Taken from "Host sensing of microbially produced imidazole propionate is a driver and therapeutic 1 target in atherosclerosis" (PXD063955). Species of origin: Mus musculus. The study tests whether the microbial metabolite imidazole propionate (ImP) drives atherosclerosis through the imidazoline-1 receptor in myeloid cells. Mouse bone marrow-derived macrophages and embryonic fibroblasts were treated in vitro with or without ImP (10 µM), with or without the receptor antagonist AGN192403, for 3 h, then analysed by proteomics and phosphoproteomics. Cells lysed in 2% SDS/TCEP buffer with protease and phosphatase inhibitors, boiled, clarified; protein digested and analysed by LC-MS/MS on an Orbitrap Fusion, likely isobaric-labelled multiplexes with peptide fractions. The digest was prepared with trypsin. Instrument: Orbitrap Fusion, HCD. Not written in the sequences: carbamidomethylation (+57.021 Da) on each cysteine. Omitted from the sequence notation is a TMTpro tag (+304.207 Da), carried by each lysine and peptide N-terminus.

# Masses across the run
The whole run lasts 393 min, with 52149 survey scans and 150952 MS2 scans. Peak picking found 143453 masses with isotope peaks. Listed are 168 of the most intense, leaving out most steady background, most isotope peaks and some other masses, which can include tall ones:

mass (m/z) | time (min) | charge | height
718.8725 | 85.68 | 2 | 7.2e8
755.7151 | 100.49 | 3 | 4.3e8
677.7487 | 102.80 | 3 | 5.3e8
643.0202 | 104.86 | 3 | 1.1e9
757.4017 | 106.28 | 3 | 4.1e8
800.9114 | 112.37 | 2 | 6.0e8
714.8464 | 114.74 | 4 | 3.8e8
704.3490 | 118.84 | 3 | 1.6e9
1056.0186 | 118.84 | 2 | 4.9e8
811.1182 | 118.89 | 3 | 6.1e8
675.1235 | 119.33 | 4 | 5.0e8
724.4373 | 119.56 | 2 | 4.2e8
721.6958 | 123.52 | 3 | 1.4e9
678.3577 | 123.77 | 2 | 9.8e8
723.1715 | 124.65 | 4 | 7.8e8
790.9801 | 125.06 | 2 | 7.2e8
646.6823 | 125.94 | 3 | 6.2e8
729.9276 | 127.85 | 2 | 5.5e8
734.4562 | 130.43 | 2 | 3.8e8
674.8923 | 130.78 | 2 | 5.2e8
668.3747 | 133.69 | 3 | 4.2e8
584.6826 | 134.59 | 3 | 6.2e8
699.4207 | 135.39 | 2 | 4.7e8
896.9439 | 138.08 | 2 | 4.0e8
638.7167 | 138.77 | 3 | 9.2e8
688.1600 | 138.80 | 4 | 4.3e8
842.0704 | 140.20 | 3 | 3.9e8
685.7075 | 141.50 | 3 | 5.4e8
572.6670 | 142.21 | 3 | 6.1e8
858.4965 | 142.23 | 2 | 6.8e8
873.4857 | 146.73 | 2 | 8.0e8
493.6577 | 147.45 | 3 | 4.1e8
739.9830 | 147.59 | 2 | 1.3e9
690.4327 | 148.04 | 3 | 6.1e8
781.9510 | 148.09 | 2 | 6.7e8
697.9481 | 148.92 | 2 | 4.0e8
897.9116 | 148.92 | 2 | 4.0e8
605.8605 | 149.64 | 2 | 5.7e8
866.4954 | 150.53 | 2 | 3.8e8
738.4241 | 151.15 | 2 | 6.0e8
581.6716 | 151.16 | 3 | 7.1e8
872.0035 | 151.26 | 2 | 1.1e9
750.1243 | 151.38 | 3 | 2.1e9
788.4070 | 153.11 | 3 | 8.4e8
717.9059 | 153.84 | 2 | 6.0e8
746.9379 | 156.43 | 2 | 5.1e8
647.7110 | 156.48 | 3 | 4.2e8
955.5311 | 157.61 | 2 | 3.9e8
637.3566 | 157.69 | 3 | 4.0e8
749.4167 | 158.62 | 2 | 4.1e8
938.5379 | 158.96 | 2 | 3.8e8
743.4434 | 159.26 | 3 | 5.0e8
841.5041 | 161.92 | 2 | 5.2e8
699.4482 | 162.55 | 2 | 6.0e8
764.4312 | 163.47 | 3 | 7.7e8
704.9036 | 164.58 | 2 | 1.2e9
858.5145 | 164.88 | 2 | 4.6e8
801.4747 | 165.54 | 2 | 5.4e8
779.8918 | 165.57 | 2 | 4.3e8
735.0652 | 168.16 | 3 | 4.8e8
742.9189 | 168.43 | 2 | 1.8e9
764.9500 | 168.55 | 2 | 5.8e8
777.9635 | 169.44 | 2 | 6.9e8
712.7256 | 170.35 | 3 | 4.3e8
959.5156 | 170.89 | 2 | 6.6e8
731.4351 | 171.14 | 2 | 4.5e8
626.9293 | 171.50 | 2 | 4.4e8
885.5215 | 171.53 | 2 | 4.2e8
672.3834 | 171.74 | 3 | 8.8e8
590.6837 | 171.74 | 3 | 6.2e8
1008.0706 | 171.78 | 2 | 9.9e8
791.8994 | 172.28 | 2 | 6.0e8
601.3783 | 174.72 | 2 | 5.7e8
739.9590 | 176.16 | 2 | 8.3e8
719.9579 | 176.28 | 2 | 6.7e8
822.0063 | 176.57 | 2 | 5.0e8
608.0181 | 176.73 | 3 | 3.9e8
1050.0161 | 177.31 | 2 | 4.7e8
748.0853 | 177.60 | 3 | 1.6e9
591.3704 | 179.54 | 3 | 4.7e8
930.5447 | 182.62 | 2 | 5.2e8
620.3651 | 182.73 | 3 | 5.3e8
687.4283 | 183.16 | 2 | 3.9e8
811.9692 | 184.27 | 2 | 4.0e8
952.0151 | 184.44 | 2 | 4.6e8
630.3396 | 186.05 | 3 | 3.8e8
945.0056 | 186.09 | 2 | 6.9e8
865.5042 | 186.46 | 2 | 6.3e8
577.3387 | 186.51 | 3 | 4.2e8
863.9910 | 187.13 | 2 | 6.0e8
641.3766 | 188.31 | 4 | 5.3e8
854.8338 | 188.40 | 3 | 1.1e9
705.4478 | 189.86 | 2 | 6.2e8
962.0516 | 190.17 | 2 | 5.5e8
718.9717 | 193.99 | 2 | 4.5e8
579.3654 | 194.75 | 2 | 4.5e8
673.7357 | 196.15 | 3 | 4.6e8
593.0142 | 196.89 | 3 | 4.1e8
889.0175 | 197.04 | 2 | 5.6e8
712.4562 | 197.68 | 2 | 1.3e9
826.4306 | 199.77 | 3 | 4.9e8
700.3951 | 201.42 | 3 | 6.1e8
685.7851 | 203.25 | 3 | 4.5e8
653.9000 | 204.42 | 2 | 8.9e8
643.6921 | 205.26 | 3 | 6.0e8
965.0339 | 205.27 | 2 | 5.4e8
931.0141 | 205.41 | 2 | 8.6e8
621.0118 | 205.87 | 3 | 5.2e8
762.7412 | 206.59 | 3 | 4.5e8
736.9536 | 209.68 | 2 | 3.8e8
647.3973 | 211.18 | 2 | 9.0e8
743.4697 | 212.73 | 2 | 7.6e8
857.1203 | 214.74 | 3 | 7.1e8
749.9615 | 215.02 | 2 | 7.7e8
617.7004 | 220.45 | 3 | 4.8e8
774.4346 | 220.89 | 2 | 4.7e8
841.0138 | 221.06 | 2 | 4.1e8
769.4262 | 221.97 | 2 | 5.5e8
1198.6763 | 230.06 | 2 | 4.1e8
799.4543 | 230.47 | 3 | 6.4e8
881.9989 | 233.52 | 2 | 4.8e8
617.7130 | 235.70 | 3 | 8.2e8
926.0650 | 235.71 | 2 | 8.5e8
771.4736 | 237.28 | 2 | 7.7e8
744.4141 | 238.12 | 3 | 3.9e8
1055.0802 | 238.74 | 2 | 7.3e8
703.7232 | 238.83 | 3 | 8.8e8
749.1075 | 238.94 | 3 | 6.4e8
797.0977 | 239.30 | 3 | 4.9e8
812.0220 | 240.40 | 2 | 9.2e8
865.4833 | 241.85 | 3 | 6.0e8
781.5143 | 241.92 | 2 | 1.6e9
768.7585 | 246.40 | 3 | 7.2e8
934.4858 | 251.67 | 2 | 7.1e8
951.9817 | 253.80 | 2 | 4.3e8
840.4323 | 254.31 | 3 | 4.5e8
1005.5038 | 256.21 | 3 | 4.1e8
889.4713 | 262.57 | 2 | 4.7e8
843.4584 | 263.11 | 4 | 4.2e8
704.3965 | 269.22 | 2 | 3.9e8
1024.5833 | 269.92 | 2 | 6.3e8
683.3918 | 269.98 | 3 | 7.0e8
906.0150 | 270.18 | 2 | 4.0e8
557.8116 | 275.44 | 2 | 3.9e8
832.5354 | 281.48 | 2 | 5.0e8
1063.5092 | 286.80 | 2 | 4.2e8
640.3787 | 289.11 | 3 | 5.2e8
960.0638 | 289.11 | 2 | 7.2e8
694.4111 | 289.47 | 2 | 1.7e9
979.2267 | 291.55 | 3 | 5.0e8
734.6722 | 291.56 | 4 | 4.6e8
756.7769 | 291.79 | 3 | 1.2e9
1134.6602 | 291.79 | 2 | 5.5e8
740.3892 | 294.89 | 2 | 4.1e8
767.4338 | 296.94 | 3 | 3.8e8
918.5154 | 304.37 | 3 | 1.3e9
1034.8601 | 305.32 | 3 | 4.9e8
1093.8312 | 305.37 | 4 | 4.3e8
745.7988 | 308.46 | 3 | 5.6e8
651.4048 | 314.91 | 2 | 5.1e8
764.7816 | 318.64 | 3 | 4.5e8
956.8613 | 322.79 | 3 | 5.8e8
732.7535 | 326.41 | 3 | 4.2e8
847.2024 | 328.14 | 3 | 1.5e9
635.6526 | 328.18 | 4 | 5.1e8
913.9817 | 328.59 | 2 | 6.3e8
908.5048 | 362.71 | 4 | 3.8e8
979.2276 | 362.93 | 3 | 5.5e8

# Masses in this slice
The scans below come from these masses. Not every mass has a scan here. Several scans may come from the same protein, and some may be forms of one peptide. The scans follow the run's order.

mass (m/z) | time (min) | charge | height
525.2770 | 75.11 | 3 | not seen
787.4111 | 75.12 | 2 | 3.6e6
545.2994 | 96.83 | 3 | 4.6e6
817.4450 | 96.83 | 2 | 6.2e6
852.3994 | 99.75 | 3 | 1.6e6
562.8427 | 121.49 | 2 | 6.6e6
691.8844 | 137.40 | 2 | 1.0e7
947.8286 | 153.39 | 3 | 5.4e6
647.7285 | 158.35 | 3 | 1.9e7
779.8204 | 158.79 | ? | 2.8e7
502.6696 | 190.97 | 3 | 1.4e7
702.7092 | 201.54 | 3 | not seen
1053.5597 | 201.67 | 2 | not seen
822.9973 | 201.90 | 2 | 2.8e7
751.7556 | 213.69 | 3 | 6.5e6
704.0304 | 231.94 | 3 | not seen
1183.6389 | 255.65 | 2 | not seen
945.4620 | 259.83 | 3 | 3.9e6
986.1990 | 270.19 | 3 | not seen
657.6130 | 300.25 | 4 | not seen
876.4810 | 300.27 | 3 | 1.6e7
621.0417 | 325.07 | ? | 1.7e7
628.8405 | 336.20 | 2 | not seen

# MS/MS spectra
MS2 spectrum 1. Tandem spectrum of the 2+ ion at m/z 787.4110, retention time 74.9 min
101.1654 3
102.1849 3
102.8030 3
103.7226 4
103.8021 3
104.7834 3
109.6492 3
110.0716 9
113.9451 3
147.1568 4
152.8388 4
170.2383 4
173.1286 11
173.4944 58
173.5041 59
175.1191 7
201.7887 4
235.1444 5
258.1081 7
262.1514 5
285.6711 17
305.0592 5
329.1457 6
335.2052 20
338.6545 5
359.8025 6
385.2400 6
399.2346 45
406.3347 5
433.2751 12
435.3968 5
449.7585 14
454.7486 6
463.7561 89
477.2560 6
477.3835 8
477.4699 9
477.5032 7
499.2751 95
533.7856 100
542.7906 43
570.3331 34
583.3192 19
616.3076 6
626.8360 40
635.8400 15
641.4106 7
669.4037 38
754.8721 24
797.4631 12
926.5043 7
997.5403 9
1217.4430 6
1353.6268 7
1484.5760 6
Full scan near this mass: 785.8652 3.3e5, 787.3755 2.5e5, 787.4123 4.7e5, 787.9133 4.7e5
Ranked matches:
1. QHVQEASVSLGD | 0.99
From: Exosome complex component RRP41 (Exosc4, Q921I9)
Marked peaks:
m/z 110.0716: immonium H
m/z 258.1081: int. QE
m/z 329.1457: int. QEA
m/z 433.2751: b1+
m/z 499.2751: b6++
m/z 533.7856: b7-H2O++
m/z 542.7906: b7++
m/z 570.3331: b2+
m/z 583.3192: b8-H2O++
m/z 626.8360: b9-H2O++
m/z 635.8400: b9++
m/z 641.4106: a3+
m/z 669.4037: b3+
m/z 797.4631: b4+
m/z 926.5043: b5+
m/z 997.5403: b6+

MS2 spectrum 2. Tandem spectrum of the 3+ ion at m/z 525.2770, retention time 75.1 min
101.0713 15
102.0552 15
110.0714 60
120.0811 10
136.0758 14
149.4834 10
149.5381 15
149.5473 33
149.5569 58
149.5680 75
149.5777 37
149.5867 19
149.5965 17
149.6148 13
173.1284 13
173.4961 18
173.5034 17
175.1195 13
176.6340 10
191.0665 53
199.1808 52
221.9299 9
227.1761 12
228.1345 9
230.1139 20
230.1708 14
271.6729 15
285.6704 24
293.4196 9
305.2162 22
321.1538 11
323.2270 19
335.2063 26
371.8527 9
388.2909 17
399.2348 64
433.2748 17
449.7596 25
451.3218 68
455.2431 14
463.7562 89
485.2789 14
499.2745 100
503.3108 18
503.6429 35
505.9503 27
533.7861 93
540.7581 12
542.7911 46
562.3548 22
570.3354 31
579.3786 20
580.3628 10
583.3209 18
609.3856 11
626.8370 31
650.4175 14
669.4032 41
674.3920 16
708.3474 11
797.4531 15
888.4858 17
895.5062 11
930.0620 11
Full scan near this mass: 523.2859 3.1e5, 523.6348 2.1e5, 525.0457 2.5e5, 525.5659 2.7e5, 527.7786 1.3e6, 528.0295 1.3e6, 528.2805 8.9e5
The same neutral mass as scan 1, in a different charge state and at about the same time. The peaks in common include scan 1's b1+, b2+, b3+, b6++ and b7++.
Ranked matches:
1. QHVQEASVSLGD | 0.99
From: Exosome complex component RRP41 (Exosc4, Q921I9)
Marked peaks:
m/z 101.0713: immonium Q
m/z 102.0552: immonium E
m/z 110.0714: immonium H
m/z 191.0665: y2+
m/z 228.1345: int. VQ
m/z 285.6704: b2++
m/z 305.2162: cleaved tag
m/z 335.2063: b3++
m/z 399.2348: b4++
m/z 433.2748: b1+
m/z 455.2431: b5-NH3++
m/z 463.7562: b5++
m/z 499.2745: b6++
m/z 533.7861: b7-H2O++
m/z 542.7911: b7++
m/z 570.3354: b2+
m/z 583.3209: b8-H2O++
m/z 626.8370: b9-H2O++
m/z 669.4032: b3+

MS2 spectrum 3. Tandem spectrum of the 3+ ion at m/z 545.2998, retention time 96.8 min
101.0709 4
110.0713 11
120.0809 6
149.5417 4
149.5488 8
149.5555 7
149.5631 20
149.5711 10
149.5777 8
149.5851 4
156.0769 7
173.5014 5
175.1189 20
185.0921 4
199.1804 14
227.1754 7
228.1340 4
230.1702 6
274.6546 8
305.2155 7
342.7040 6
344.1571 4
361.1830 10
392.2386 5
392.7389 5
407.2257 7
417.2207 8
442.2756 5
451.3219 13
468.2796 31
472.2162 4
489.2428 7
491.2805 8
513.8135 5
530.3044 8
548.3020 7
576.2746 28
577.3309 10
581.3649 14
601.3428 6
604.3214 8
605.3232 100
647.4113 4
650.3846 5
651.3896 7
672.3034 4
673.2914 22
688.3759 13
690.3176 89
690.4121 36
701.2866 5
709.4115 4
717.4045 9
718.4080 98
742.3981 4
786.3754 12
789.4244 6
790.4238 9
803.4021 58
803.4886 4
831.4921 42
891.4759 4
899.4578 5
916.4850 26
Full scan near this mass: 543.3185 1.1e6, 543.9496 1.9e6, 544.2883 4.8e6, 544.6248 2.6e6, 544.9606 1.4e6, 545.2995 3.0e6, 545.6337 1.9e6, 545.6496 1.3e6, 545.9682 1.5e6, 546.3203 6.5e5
Ranked matches:
1. GEGGILINSQGER | 0.99
From: Succinate dehydrogenase [ubiquinone] flavoprotein subunit, mitochondrial (Sdha, Q8K2B3)
Marked peaks:
m/z 101.0709: immonium Q
m/z 175.1189: y1+
m/z 199.1804: int. IL-CO
m/z 227.1754: int. IL
m/z 228.1340: int. IN
m/z 305.2155: cleaved tag
m/z 344.1571: y3-NH3+
m/z 361.1830: y3+
m/z 472.2162: y4-NH3+
m/z 489.2428: y4+
m/z 491.2805: b2+
m/z 548.3020: b3+
m/z 576.2746: y5+
m/z 577.3309: a4+
m/z 605.3232: b4+
m/z 672.3034: y6-H2O+
m/z 673.2914: y6-NH3+
m/z 690.3176: y6+
m/z 690.4121: a5+
m/z 718.4080: b5+
m/z 786.3754: y7-NH3+
m/z 803.4021: y7+
m/z 831.4921: b6+
m/z 899.4578: y8-NH3+
m/z 916.4850: y8+
Another precursor seems to contribute: YICTTSAIQNR (3+, m/z 544.29): y3+ 417.2207, y4+ 530.3044, b2+ 581.3649, y5+ 601.3428, y6+ 688.3759, y7+ 789.4244

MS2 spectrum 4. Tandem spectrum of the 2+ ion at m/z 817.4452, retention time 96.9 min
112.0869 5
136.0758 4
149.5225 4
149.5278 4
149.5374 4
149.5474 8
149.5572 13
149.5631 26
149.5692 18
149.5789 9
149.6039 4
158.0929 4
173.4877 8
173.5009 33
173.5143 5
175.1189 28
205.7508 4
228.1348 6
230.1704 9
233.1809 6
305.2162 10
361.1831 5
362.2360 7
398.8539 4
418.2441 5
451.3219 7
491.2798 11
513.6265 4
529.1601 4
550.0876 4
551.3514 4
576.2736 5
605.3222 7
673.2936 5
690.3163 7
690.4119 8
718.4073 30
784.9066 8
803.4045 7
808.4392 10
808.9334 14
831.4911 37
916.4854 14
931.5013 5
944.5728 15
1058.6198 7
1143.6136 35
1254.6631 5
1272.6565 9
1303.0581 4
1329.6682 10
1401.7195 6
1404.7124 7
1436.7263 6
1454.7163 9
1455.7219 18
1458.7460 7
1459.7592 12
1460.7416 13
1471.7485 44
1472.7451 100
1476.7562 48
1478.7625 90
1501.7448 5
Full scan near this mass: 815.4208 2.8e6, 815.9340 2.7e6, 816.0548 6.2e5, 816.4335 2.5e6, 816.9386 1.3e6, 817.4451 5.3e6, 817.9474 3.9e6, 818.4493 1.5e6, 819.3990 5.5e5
Same neutral mass as scan 3, in a different charge state and at about the same time. Shared peaks include that scan's b5+, b6+, y1+, y3+, y5+, y6+, y7+ and y8+.
Ranked matches:
1. GEGGILINSQGER | 0.99
From: Succinate dehydrogenase [ubiquinone] flavoprotein subunit, mitochondrial (Sdha, Q8K2B3)
Marked peaks:
m/z 112.0869: immonium R-NH3
m/z 158.0929: y1-NH3+
m/z 175.1189: y1+
m/z 228.1348: int. GGI
m/z 305.2162: cleaved tag
m/z 361.1831: y3+
m/z 362.2360: b1+
m/z 491.2798: b2+
m/z 576.2736: y5+
m/z 605.3222: b4+
m/z 673.2936: y6-NH3+
m/z 690.3163: y6+
m/z 690.4119: a5+
m/z 718.4073: b5+
m/z 803.4045: y7+
m/z 808.4392: precursor-H2O++
m/z 808.9334: precursor-NH3++
m/z 831.4911: b6+
m/z 916.4854: y8+
m/z 944.5728: b7+
m/z 1058.6198: b8+
m/z 1143.6136: y11+
m/z 1272.6565: y12+

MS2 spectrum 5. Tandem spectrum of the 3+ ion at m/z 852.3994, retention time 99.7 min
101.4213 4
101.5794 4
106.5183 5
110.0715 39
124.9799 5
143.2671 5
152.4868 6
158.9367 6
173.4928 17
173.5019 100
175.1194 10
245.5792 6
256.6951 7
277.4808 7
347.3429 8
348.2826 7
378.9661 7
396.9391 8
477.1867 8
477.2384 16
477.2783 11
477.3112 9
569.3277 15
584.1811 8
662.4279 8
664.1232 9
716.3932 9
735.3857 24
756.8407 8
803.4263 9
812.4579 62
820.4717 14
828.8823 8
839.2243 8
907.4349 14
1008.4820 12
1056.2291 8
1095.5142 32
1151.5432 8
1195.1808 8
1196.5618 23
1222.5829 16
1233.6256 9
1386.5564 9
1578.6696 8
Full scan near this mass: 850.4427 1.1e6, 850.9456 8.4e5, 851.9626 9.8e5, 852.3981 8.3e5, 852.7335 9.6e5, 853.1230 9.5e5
Ranked matches:
1. TYFSCTSAHTSTGDGTAMVTR | 0.99
From: Succinate dehydrogenase [ubiquinone] flavoprotein subunit, mitochondrial (Sdha, Q8K2B3)
Marked peaks:
m/z 110.0715: immonium H
m/z 175.1194: y1+
m/z 569.3277: b2+
m/z 716.3932: b3+
m/z 735.3857: y7+
m/z 803.4263: b4+
m/z 907.4349: y9+
m/z 1008.4820: y10+
m/z 1095.5142: y11+
m/z 1151.5432: b7+
m/z 1196.5618: y12+
m/z 1222.5829: b8+

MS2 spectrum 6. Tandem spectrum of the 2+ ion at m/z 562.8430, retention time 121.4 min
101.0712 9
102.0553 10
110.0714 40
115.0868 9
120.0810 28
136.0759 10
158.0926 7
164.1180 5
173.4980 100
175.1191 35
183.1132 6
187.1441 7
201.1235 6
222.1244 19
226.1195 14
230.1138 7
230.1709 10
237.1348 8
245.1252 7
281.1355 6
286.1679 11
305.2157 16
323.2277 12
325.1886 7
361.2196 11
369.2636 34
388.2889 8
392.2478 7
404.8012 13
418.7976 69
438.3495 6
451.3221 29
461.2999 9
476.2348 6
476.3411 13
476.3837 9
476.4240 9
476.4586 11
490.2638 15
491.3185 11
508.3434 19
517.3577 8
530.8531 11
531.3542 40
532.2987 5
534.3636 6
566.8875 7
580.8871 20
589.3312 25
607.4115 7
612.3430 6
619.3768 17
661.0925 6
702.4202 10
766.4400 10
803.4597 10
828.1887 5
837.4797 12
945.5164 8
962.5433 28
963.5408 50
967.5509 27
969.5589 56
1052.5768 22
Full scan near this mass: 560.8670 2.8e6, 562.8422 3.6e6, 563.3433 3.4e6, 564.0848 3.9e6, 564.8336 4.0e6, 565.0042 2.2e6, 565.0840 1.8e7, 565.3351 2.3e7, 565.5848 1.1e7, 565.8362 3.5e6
Ranked matches:
1. SVQFALR | 0.90
From: Periphilin-1 (Pphln1, Q8K2H1)
Marked peaks:
m/z 101.0712: immonium Q
m/z 120.0810: immonium F
m/z 158.0926: y1-NH3+
m/z 175.1191: y1+
m/z 305.2157: cleaved tag
m/z 392.2478: b1+
m/z 491.3185: b2+
m/z 619.3768: b3+
m/z 766.4400: b4+
m/z 837.4797: b5+

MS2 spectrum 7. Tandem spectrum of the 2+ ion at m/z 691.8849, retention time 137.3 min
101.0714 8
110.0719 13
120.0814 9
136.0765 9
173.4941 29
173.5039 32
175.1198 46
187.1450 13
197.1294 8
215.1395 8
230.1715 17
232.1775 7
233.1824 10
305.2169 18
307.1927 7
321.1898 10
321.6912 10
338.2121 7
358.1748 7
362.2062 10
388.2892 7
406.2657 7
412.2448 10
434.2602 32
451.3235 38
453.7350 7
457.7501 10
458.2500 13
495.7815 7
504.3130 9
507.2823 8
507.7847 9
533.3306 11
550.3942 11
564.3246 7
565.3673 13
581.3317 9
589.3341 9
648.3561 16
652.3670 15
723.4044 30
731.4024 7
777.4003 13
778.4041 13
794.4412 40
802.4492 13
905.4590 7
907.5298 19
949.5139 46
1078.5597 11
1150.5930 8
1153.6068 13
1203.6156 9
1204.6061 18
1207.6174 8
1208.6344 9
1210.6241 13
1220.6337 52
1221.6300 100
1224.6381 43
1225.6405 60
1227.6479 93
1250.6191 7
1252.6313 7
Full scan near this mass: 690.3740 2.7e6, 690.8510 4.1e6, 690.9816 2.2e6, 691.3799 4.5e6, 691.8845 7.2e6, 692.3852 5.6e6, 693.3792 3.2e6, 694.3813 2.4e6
Ranked matches:
1. EFAAALTAER | 0.99
From: Histone-lysine N-methyltransferase EZH2 (Ezh2, Q61188)
Marked peaks:
m/z 120.0814: immonium F
m/z 175.1198: y1+
m/z 305.2169: cleaved tag
m/z 358.1748: y3-NH3+
m/z 406.2657: a1+
m/z 434.2602: b1+
m/z 581.3317: b2+
m/z 589.3341: y5+
m/z 652.3670: b3+
m/z 723.4044: b4+
m/z 731.4024: y7+
m/z 794.4412: b5+
m/z 802.4492: y8+
m/z 907.5298: b6+
m/z 949.5139: y9+

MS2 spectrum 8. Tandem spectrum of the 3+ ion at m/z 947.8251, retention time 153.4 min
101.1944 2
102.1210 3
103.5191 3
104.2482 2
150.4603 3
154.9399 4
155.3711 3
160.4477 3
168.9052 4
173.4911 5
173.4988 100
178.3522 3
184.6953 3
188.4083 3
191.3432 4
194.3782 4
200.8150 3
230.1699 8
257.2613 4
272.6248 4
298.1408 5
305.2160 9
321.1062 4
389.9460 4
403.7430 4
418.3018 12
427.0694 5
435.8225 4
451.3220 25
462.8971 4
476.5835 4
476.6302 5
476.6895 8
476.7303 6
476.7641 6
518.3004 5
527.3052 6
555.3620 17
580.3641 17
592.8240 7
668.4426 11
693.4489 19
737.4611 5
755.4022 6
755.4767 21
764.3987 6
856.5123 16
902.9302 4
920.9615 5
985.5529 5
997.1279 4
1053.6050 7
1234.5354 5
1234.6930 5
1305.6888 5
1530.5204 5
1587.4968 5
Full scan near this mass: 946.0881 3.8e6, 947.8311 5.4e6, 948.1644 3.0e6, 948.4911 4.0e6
Ranked matches:
1. LHISPSNMTNQNTNEYLEK | 0.99
From: Histone deacetylase 1 (Hdac1, O09106)
Marked peaks:
m/z 305.2160: cleaved tag
m/z 418.3018: b1+
m/z 451.3220: y1+
m/z 518.3004: b7-H2O++
m/z 527.3052: b7++
m/z 555.3620: b2+
m/z 580.3641: y2+
m/z 592.8240: b8++
m/z 668.4426: b3+
m/z 693.4489: y3+
m/z 737.4611: b4-H2O+
m/z 755.4022: b11-H2O++
m/z 755.4767: b4+
m/z 764.3987: b11++
m/z 856.5123: y4+
m/z 985.5529: y5+
m/z 1053.6050: b7+

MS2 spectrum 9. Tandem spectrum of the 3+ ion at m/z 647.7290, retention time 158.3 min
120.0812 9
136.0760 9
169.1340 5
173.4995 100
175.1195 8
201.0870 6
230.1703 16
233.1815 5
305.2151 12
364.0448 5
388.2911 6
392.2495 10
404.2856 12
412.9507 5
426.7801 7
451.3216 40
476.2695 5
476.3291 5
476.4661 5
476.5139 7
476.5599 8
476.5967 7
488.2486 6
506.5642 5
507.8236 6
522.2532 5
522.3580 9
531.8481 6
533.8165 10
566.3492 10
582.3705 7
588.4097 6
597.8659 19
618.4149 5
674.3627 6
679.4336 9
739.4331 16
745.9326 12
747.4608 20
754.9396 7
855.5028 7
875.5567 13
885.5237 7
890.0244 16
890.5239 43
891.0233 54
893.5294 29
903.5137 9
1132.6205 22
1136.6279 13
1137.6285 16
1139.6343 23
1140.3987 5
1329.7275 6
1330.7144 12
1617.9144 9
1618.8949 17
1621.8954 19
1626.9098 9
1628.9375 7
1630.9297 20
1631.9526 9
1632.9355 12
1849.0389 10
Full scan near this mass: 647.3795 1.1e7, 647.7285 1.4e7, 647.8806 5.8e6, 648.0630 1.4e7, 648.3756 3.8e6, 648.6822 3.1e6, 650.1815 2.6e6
Ranked matches:
1. VTLEYRPVIDK | 0.99
From: Succinate dehydrogenase [ubiquinone] flavoprotein subunit, mitochondrial (Sdha, Q8K2B3)
Marked peaks:
m/z 136.0760: immonium Y
m/z 305.2151: cleaved tag
m/z 404.2856: b1+
m/z 451.3216: y1+
m/z 507.8236: y6-NH3++
m/z 533.8165: b6++
m/z 566.3492: y2+
m/z 597.8659: y7++
m/z 618.4149: b3+
m/z 679.4336: y3+
m/z 745.9326: b10++
m/z 747.4608: b4+
m/z 875.5567: y5+

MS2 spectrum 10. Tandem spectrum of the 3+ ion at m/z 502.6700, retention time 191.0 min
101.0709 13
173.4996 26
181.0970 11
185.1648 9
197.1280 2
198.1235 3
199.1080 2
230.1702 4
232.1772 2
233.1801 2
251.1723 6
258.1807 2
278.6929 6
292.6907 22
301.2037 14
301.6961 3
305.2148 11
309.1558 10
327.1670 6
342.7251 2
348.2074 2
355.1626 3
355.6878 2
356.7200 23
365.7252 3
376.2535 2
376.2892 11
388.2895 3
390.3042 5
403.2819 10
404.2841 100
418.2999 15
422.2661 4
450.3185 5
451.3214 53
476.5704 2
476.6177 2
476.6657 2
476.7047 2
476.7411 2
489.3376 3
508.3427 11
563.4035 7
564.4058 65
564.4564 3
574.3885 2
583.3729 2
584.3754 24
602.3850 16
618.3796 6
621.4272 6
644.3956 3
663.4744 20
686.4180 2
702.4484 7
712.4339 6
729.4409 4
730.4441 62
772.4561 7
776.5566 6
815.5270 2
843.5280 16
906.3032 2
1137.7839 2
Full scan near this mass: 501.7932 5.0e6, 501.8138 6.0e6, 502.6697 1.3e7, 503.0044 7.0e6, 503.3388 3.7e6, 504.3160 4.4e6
Ranked matches:
1. GSLAPLVLK | 0.95
From: Serine/threonine-protein kinase Nek3 (Nek3, Q99K72)
Marked peaks:
m/z 305.2148: cleaved tag
m/z 451.3214: y1+
m/z 564.4058: y2+
m/z 663.4744: y3+
m/z 702.4484: a5+
m/z 712.4339: b5-H2O+
m/z 730.4441: b5+
m/z 776.5566: y4+
m/z 843.5280: b6+

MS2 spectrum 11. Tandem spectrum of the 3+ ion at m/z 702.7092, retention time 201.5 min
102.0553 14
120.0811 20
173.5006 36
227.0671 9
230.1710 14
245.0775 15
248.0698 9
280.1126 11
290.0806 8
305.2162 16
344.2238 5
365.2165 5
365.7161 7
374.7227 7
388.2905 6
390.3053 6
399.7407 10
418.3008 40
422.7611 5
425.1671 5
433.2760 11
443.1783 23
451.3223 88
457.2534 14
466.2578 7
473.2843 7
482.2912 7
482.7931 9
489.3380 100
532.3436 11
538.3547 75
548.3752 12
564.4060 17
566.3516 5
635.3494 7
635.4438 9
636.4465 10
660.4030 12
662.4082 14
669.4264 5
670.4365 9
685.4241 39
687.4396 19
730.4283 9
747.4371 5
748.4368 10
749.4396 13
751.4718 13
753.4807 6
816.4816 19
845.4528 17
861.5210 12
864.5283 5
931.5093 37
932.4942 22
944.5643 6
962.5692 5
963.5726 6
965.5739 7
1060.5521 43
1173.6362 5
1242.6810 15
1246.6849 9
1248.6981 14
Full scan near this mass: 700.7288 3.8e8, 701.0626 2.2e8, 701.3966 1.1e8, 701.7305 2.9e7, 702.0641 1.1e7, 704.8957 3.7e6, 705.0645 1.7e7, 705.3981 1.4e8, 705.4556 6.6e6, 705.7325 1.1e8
Ranked matches:
1. LAPTEDELSCFSK with an M+1 precursor | 0.99
From: Activating transcription factor 7-interacting protein 1 (Atf7ip, Q7TT18)
Marked peaks:
m/z 102.0553: immonium E
m/z 120.0811: immonium F
m/z 227.0671: int. ED-H2O
m/z 245.0775: int. ED
m/z 248.0698: int. SC
m/z 305.2162: cleaved tag
m/z 390.3053: a1+
m/z 418.3008: b1+
m/z 443.1783: int. PTED
m/z 451.3223: y1+
m/z 489.3380: b2+
m/z 538.3547: y2+
m/z 669.4264: b4-H2O+
m/z 685.4241: y3+
m/z 687.4396: b4+
m/z 816.4816: b5+
m/z 845.4528: y4+
m/z 931.5093: b6+
m/z 932.4942: y5+
m/z 1060.5521: b7+
m/z 1173.6362: b8+

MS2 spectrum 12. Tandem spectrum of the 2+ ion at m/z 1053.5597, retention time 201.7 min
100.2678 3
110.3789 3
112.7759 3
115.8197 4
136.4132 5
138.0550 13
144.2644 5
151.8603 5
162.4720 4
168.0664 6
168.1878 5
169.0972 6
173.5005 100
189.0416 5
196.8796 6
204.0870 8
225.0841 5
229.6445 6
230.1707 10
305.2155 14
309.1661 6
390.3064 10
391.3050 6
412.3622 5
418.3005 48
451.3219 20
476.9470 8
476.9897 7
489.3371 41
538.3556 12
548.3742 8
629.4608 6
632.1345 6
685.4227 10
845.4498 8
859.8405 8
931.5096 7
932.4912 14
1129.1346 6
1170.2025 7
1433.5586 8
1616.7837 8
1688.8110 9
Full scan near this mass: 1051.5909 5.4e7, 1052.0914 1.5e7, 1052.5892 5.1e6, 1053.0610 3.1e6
Ranked matches:
1. LAPTEDELSCFSK with an M+1 precursor | 0.99
From: Activating transcription factor 7-interacting protein 1 (Atf7ip, Q7TT18)
Marked peaks:
m/z 305.2155: cleaved tag
m/z 390.3064: a1+
m/z 418.3005: b1+
m/z 451.3219: y1+
m/z 489.3371: b2+
m/z 538.3556: y2+
m/z 685.4227: y3+
m/z 845.4498: y4+
m/z 931.5096: b6+
m/z 932.4912: y5+
m/z 1616.7837: y11+

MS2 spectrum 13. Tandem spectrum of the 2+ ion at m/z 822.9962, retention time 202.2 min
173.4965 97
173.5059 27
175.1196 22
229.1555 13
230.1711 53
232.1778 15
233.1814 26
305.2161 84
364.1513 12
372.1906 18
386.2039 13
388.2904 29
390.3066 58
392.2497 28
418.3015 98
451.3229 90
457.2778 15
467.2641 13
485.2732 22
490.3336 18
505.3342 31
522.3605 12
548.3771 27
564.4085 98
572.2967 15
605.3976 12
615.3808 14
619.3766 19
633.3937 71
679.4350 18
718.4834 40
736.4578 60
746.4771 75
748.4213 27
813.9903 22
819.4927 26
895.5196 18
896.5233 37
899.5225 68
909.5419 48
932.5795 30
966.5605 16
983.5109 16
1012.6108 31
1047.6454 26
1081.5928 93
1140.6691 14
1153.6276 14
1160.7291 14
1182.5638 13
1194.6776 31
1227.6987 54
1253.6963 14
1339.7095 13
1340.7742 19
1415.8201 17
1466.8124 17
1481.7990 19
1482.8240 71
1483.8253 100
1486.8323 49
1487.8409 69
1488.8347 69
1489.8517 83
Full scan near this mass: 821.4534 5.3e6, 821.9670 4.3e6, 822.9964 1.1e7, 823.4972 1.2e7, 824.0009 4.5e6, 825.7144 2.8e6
Ranked matches:
1. ISQLYGDLK | 0.99
From: Succinate dehydrogenase [ubiquinone] flavoprotein subunit, mitochondrial (Sdha, Q8K2B3)
Marked peaks:
m/z 305.2161: cleaved tag
m/z 390.3066: a1+
m/z 418.3015: b1+
m/z 451.3229: y1+
m/z 505.3342: b2+
m/z 564.4085: y2+
m/z 605.3976: a3+
m/z 615.3808: b3-H2O+
m/z 633.3937: b3+
m/z 679.4350: y3+
m/z 718.4834: a4+
m/z 736.4578: y4+
m/z 746.4771: b4+
m/z 813.9903: precursor-H2O++
m/z 899.5225: y5+
m/z 909.5419: b5+
m/z 966.5605: b6+
m/z 1012.6108: y6+
m/z 1081.5928: b7+
m/z 1140.6691: y7+
m/z 1194.6776: b8+
m/z 1227.6987: y8+

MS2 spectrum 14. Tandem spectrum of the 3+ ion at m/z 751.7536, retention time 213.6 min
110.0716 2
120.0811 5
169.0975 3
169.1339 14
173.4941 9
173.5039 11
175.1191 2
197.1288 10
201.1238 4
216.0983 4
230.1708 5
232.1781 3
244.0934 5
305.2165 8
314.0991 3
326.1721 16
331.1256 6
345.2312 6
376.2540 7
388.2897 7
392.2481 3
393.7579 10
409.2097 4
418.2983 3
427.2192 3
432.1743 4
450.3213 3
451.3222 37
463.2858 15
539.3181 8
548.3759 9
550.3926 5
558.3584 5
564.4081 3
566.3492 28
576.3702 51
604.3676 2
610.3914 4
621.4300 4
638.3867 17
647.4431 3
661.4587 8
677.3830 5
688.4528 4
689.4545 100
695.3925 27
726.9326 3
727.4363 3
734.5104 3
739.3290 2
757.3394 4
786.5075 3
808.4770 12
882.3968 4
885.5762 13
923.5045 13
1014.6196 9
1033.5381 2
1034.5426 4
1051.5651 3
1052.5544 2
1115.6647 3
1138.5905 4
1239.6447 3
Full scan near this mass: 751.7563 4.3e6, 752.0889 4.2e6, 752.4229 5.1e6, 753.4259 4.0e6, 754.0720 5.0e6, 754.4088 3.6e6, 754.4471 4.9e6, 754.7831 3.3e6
Ranked matches:
1. ASLLPVETSQDLEDK | 0.99
From: Activating transcription factor 7-interacting protein 1 (Atf7ip, Q7TT18)
Marked peaks:
m/z 169.1339: int. PV-CO
m/z 197.1288: int. PV
m/z 201.1238: int. SL
m/z 216.0983: int. SQ
m/z 244.0934: int. QD
m/z 305.2165: cleaved tag
m/z 326.1721: int. PVE
m/z 331.1256: int. SQD
m/z 376.2540: b1+
m/z 427.2192: int. PVET
m/z 432.1743: int. TSQD
m/z 451.3222: y1+
m/z 463.2858: b2+
m/z 548.3759: a3+
m/z 558.3584: b3-H2O+
m/z 566.3492: y2+
m/z 576.3702: b3+
m/z 661.4587: a4+
m/z 677.3830: y3-H2O+
m/z 689.4545: b4+
m/z 695.3925: y3+
m/z 786.5075: b5+
m/z 808.4770: y4+
m/z 885.5762: b6+
m/z 923.5045: y5+
m/z 1014.6196: b7+
m/z 1034.5426: y6-NH3+
m/z 1051.5651: y6+
m/z 1115.6647: b8+
m/z 1138.5905: y7+
m/z 1239.6447: y8+

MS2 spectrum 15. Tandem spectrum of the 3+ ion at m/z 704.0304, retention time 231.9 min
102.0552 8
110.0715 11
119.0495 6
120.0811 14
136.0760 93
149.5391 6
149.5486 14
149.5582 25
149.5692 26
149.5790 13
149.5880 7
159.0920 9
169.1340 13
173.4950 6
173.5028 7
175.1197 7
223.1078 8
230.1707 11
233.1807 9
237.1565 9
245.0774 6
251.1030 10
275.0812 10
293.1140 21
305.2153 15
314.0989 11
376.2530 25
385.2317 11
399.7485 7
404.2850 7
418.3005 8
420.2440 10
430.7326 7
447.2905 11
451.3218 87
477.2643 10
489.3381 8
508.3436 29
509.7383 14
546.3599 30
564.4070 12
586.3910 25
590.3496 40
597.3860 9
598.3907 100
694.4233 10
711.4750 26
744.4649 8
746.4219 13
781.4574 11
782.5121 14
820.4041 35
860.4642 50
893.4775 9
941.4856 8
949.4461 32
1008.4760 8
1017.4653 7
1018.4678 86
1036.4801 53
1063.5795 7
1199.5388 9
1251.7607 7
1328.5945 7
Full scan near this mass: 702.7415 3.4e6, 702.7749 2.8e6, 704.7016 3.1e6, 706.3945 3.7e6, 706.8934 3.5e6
Ranked matches:
1. DGIDDESYEAIFK | 0.99
From: Histone deacetylase 1 (Hdac1, O09106)
Marked peaks:
m/z 102.0552: immonium E
m/z 120.0811: immonium F
m/z 136.0760: immonium Y
m/z 223.1078: int. SY-CO
m/z 245.0774: int. DE
m/z 251.1030: int. SY
m/z 293.1140: int. YE
m/z 305.2153: cleaved tag
m/z 420.2440: b1+
m/z 451.3218: y1+
m/z 477.2643: b2+
m/z 590.3496: b3+
m/z 598.3907: y2+
m/z 711.4750: y3+
m/z 782.5121: y4+
m/z 820.4041: b5+
m/z 949.4461: b6+
m/z 1018.4678: b7-H2O+
m/z 1036.4801: b7+
m/z 1199.5388: b8+
m/z 1328.5945: b9+

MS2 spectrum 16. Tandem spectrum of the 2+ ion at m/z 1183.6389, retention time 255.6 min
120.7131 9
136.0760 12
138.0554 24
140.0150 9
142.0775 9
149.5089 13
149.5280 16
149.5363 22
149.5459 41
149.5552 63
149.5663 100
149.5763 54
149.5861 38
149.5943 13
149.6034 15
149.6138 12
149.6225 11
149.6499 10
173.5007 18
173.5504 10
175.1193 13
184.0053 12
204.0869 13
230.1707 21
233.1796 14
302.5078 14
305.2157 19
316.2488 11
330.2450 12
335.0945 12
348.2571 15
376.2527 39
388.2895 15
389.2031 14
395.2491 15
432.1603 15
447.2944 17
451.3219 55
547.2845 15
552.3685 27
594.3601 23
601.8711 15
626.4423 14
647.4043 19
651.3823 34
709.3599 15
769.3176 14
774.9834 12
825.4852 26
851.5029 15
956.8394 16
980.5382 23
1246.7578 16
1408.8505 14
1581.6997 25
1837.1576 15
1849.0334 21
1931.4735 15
Ranked matches:
1. AAFGLSEAGFNTACLTK | 0.99
From: Succinate dehydrogenase [ubiquinone] flavoprotein subunit, mitochondrial (Sdha, Q8K2B3)
Marked peaks:
m/z 305.2157: cleaved tag
m/z 348.2571: a1+
m/z 376.2527: b1+
m/z 447.2944: b2+
m/z 451.3219: y1+
m/z 552.3685: y2+
m/z 594.3601: b3+
m/z 651.3823: b4+
m/z 825.4852: y4+
m/z 851.5029: b6+
m/z 980.5382: b7+

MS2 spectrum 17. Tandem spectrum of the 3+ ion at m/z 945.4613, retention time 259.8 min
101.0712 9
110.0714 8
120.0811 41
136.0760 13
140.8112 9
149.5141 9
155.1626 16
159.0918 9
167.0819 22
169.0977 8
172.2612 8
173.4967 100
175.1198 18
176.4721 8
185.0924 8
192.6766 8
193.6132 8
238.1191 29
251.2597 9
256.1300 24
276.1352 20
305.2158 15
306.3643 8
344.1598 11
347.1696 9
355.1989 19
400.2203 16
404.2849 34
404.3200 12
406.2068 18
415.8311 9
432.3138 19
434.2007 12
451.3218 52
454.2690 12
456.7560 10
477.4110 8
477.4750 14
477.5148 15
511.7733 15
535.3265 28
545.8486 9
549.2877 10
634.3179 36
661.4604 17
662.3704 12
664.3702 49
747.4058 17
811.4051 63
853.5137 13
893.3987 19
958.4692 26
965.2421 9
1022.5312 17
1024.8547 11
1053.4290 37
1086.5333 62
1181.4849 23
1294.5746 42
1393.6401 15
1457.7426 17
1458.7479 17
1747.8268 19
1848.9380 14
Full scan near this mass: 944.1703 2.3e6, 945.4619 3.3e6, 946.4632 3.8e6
Ranked matches:
1. VMEM(ox)FQPSAVVLQCGSDSLSGDR with an M+1 precursor | 0.99
From: Histone deacetylase 1 (Hdac1, O09106)
Marked peaks:
m/z 101.0712: immonium Q
m/z 120.0811: immonium F
m/z 167.0819: int. PS-H2O
m/z 175.1198: y1+
m/z 185.0924: int. PS
m/z 238.1191: int. PSA-H2O
m/z 256.1300: int. PSA
m/z 276.1352: int. FQ
m/z 305.2158: cleaved tag
m/z 347.1696: y3+
m/z 355.1989: int. PSAV
m/z 404.2849: b1+
m/z 434.2007: y4+
m/z 454.2690: int. PSAVV
m/z 535.3265: b2+
m/z 634.3179: y6+
m/z 664.3702: b3+
m/z 747.4058: b4-CH4SO+
m/z 811.4051: b4+
m/z 893.3987: y9+
m/z 958.4692: b5+
m/z 1022.5312: b6-CH4SO+
m/z 1053.4290: y10+
m/z 1086.5333: b6+
m/z 1181.4849: y11+
m/z 1294.5746: y12+
m/z 1393.6401: y13+
m/z 1747.8268: y17+

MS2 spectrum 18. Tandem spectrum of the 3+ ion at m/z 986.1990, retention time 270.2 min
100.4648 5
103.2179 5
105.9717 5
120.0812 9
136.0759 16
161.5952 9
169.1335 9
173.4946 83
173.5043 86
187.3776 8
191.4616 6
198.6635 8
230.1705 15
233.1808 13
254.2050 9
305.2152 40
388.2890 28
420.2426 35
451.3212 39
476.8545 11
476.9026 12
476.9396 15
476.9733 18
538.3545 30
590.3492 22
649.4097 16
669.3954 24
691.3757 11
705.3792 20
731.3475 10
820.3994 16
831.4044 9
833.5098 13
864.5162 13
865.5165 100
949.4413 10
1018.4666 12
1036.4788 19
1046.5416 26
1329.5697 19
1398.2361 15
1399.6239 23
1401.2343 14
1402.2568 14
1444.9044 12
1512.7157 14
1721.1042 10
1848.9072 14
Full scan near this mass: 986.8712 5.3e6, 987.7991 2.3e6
Compared with scan 15, the neutral mass is about 846.51 Da heavier. Shared peaks include that scan's b1+, b3+, b5+, b6+, b7+ and y1+.
Ranked matches:
1. DGIDDESYEAIFKPVMSK | 0.99
From: Histone deacetylase 1 (Hdac1, O09106)
Marked peaks:
m/z 120.0812: immonium F
m/z 136.0759: immonium Y
m/z 305.2152: cleaved tag
m/z 420.2426: b1+
m/z 451.3212: y1+
m/z 538.3545: y2+
m/z 590.3492: b3+
m/z 649.4097: y6++
m/z 669.3954: y3+
m/z 705.3792: b4+
m/z 820.3994: b5+
m/z 865.5165: y5+
m/z 949.4413: b6+
m/z 1018.4666: b7-H2O+
m/z 1036.4788: b7+
m/z 1046.5416: b13++
m/z 1399.6239: b10+
m/z 1512.7157: b11+

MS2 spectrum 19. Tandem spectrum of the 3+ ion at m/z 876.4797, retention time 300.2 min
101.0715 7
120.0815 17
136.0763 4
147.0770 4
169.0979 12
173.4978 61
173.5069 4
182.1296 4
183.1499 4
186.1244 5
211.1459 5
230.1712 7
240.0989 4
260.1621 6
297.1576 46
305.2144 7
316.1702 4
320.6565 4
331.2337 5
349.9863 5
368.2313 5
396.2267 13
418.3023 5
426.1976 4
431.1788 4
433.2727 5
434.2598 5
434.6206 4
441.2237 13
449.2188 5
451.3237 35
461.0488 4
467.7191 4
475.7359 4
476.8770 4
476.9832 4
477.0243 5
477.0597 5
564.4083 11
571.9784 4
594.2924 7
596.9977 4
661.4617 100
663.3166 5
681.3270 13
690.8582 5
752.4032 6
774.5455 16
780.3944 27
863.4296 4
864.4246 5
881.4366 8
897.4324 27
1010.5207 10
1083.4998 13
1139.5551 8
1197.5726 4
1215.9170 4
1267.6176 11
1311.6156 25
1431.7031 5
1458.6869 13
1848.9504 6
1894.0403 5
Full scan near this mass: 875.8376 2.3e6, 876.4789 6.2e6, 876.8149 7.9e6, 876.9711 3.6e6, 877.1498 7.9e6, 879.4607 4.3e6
Ranked matches:
1. ECSVTSDLDFPAQVIPLK | 0.99
From: Histone-lysine N-methyltransferase EZH2 (Ezh2, Q61188)
Marked peaks:
m/z 101.0715: immonium Q
m/z 120.0815: immonium F
m/z 169.0979: int. PA
m/z 183.1499: int. IP-CO
m/z 211.1459: int. IP
m/z 297.1576: int. PAQ
m/z 305.2144: cleaved tag
m/z 316.1702: int. FPA
m/z 331.2337: y3++
m/z 396.2267: int. PAQV
m/z 431.1788: int. SDLD
m/z 434.2598: b1+
m/z 451.3237: y1+
m/z 564.4083: y2+
m/z 594.2924: b2+
m/z 661.4617: y3+
m/z 663.3166: b3-H2O+
m/z 681.3270: b3+
m/z 752.4032: a4+
m/z 774.5455: y4+
m/z 780.3944: b4+
m/z 863.4296: b5-H2O+
m/z 881.4366: b5+
m/z 1083.4998: b7+
m/z 1311.6156: b9+
m/z 1458.6869: b10+

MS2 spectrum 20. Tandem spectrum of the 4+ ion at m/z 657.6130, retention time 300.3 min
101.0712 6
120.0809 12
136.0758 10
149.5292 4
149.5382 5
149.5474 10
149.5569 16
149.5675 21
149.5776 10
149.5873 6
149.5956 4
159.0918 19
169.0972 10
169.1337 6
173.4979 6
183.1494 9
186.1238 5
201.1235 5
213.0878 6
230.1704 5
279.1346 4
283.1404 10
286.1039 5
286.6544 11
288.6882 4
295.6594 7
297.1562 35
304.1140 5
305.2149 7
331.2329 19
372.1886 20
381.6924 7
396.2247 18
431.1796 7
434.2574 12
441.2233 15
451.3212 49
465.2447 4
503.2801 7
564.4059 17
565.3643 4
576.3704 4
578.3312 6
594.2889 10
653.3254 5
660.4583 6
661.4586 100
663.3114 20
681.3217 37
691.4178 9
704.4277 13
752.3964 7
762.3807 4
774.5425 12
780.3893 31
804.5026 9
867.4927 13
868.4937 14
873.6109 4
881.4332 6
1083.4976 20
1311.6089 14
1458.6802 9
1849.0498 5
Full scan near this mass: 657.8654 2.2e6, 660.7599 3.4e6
Same neutral mass as scan 19, in a different charge state and at about the same time. The peaks in common include that scan's b7+, b9+, b10+, y1+, y2+, y3+, y3++ and y4+.
Ranked matches:
1. ECSVTSDLDFPAQVIPLK | 0.99
From: Histone-lysine N-methyltransferase EZH2 (Ezh2, Q61188)
Marked peaks:
m/z 101.0712: immonium Q
m/z 120.0809: immonium F
m/z 169.0972: int. PA
m/z 201.1235: int. VT
m/z 286.1039: int. TSD-H2O
m/z 297.1562: int. PAQ
m/z 304.1140: int. TSD
m/z 305.2149: cleaved tag
m/z 331.2329: y3++
m/z 396.2247: int. PAQV
m/z 431.1796: int. SDLD
m/z 434.2574: b1+
m/z 451.3212: y1+
m/z 564.4059: y2+
m/z 594.2889: b2+
m/z 653.3254: a3+
m/z 661.4586: y3+
m/z 663.3114: b3-H2O+
m/z 681.3217: b3+
m/z 752.3964: a4+
m/z 762.3807: b4-H2O+
m/z 774.5425: y4+
m/z 780.3893: b4+
m/z 873.6109: y5+
m/z 881.4332: b5+
m/z 1083.4976: b7+
m/z 1311.6089: b9+
m/z 1458.6802: b10+

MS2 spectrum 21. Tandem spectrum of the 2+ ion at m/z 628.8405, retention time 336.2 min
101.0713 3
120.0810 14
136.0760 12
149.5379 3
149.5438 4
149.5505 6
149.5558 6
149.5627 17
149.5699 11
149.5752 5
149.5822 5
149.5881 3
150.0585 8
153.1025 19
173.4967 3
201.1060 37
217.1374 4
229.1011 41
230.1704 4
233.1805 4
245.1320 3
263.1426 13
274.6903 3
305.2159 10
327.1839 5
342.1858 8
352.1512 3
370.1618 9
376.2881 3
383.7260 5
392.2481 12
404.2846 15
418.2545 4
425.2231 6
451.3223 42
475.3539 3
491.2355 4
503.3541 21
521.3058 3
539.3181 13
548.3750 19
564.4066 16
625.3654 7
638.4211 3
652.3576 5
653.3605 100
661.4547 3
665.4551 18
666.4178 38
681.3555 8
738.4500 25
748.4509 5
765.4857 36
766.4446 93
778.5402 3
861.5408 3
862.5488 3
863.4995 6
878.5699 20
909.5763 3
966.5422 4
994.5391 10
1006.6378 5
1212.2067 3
Ranked matches:
1. SFNLPMLM | 0.99
From: Histone deacetylase 1 (Hdac1, O09106)
Marked peaks:
m/z 120.0810: immonium F
m/z 150.0585: y1+
m/z 245.1320: y2-H2O+
m/z 263.1426: y2+
m/z 305.2159: cleaved tag
m/z 342.1858: int. LPM
m/z 392.2481: b1+
m/z 491.2355: y4+
m/z 521.3058: b2-H2O+
m/z 539.3181: b2+
m/z 625.3654: a3+
m/z 653.3605: b3+
m/z 738.4500: a4+
m/z 766.4446: b4+
m/z 863.4995: b5+
m/z 966.5422: a6+
m/z 994.5391: b6+

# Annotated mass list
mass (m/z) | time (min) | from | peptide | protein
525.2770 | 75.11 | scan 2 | QHVQEASVSLGD | Exosc4
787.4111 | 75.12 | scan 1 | QHVQEASVSLGD | Exosc4
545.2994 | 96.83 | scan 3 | GEGGILINSQGER | Sdha
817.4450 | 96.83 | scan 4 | GEGGILINSQGER | Sdha
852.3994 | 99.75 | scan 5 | TYFSCTSAHTSTGDGTAMVTR | Sdha
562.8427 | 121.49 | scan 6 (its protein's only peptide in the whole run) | SVQFALR | Pphln1 (rests on one peptide)
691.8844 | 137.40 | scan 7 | EFAAALTAER | Ezh2
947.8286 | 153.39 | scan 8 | LHISPSNMTNQNTNEYLEK | Hdac1
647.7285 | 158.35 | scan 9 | VTLEYRPVIDK | Sdha
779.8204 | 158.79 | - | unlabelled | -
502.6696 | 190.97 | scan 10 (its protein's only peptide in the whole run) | GSLAPLVLK | Nek3 (rests on one peptide)
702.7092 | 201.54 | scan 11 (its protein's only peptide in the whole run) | LAPTEDELSCFSK with an M+1 precursor | Atf7ip (rests on one peptide)
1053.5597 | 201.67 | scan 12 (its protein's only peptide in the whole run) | LAPTEDELSCFSK with an M+1 precursor | Atf7ip (rests on one peptide)
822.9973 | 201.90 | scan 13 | ISQLYGDLK | Sdha
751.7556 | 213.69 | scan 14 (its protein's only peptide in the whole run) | ASLLPVETSQDLEDK | Atf7ip (rests on one peptide)
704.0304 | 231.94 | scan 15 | DGIDDESYEAIFK | Hdac1
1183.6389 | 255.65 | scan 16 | AAFGLSEAGFNTACLTK | Sdha
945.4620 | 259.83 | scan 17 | VMEM(ox)FQPSAVVLQCGSDSLSGDR with an M+1 precursor | Hdac1
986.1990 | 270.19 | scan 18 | DGIDDESYEAIFKPVMSK | Hdac1
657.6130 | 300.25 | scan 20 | ECSVTSDLDFPAQVIPLK | Ezh2
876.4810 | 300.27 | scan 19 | ECSVTSDLDFPAQVIPLK | Ezh2
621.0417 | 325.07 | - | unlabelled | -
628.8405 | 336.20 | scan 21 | SFNLPMLM | Hdac1

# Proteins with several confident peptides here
- Scans 3, 4, 5, 9, 13 and 16: 5 peptides of Succinate dehydrogenase [ubiquinone] flavoprotein subunit, mitochondrial (Sdha, Q8K2B3). These scans cover residues 76-92, 262-282, 313-325, 539-547 and 637-647 of its 664 residues.
- Scans 7, 19 and 20: 2 peptides of Histone-lysine N-methyltransferase EZH2 (Ezh2, Q61188). These scans cover residues 82-99 and 333-342 of its 746 residues.
- Scans 8, 15, 17, 18 and 21: 5 peptides of Histone deacetylase 1 (Hdac1, O09106). These scans cover residues 230-270, 290-297 and 343-361 of its 482 residues.
- Scans 11, 12 and 14: 2 peptides of Activating transcription factor 7-interacting protein 1 (Atf7ip, Q7TT18). These scans cover residues 480-507 of its 1306 residues.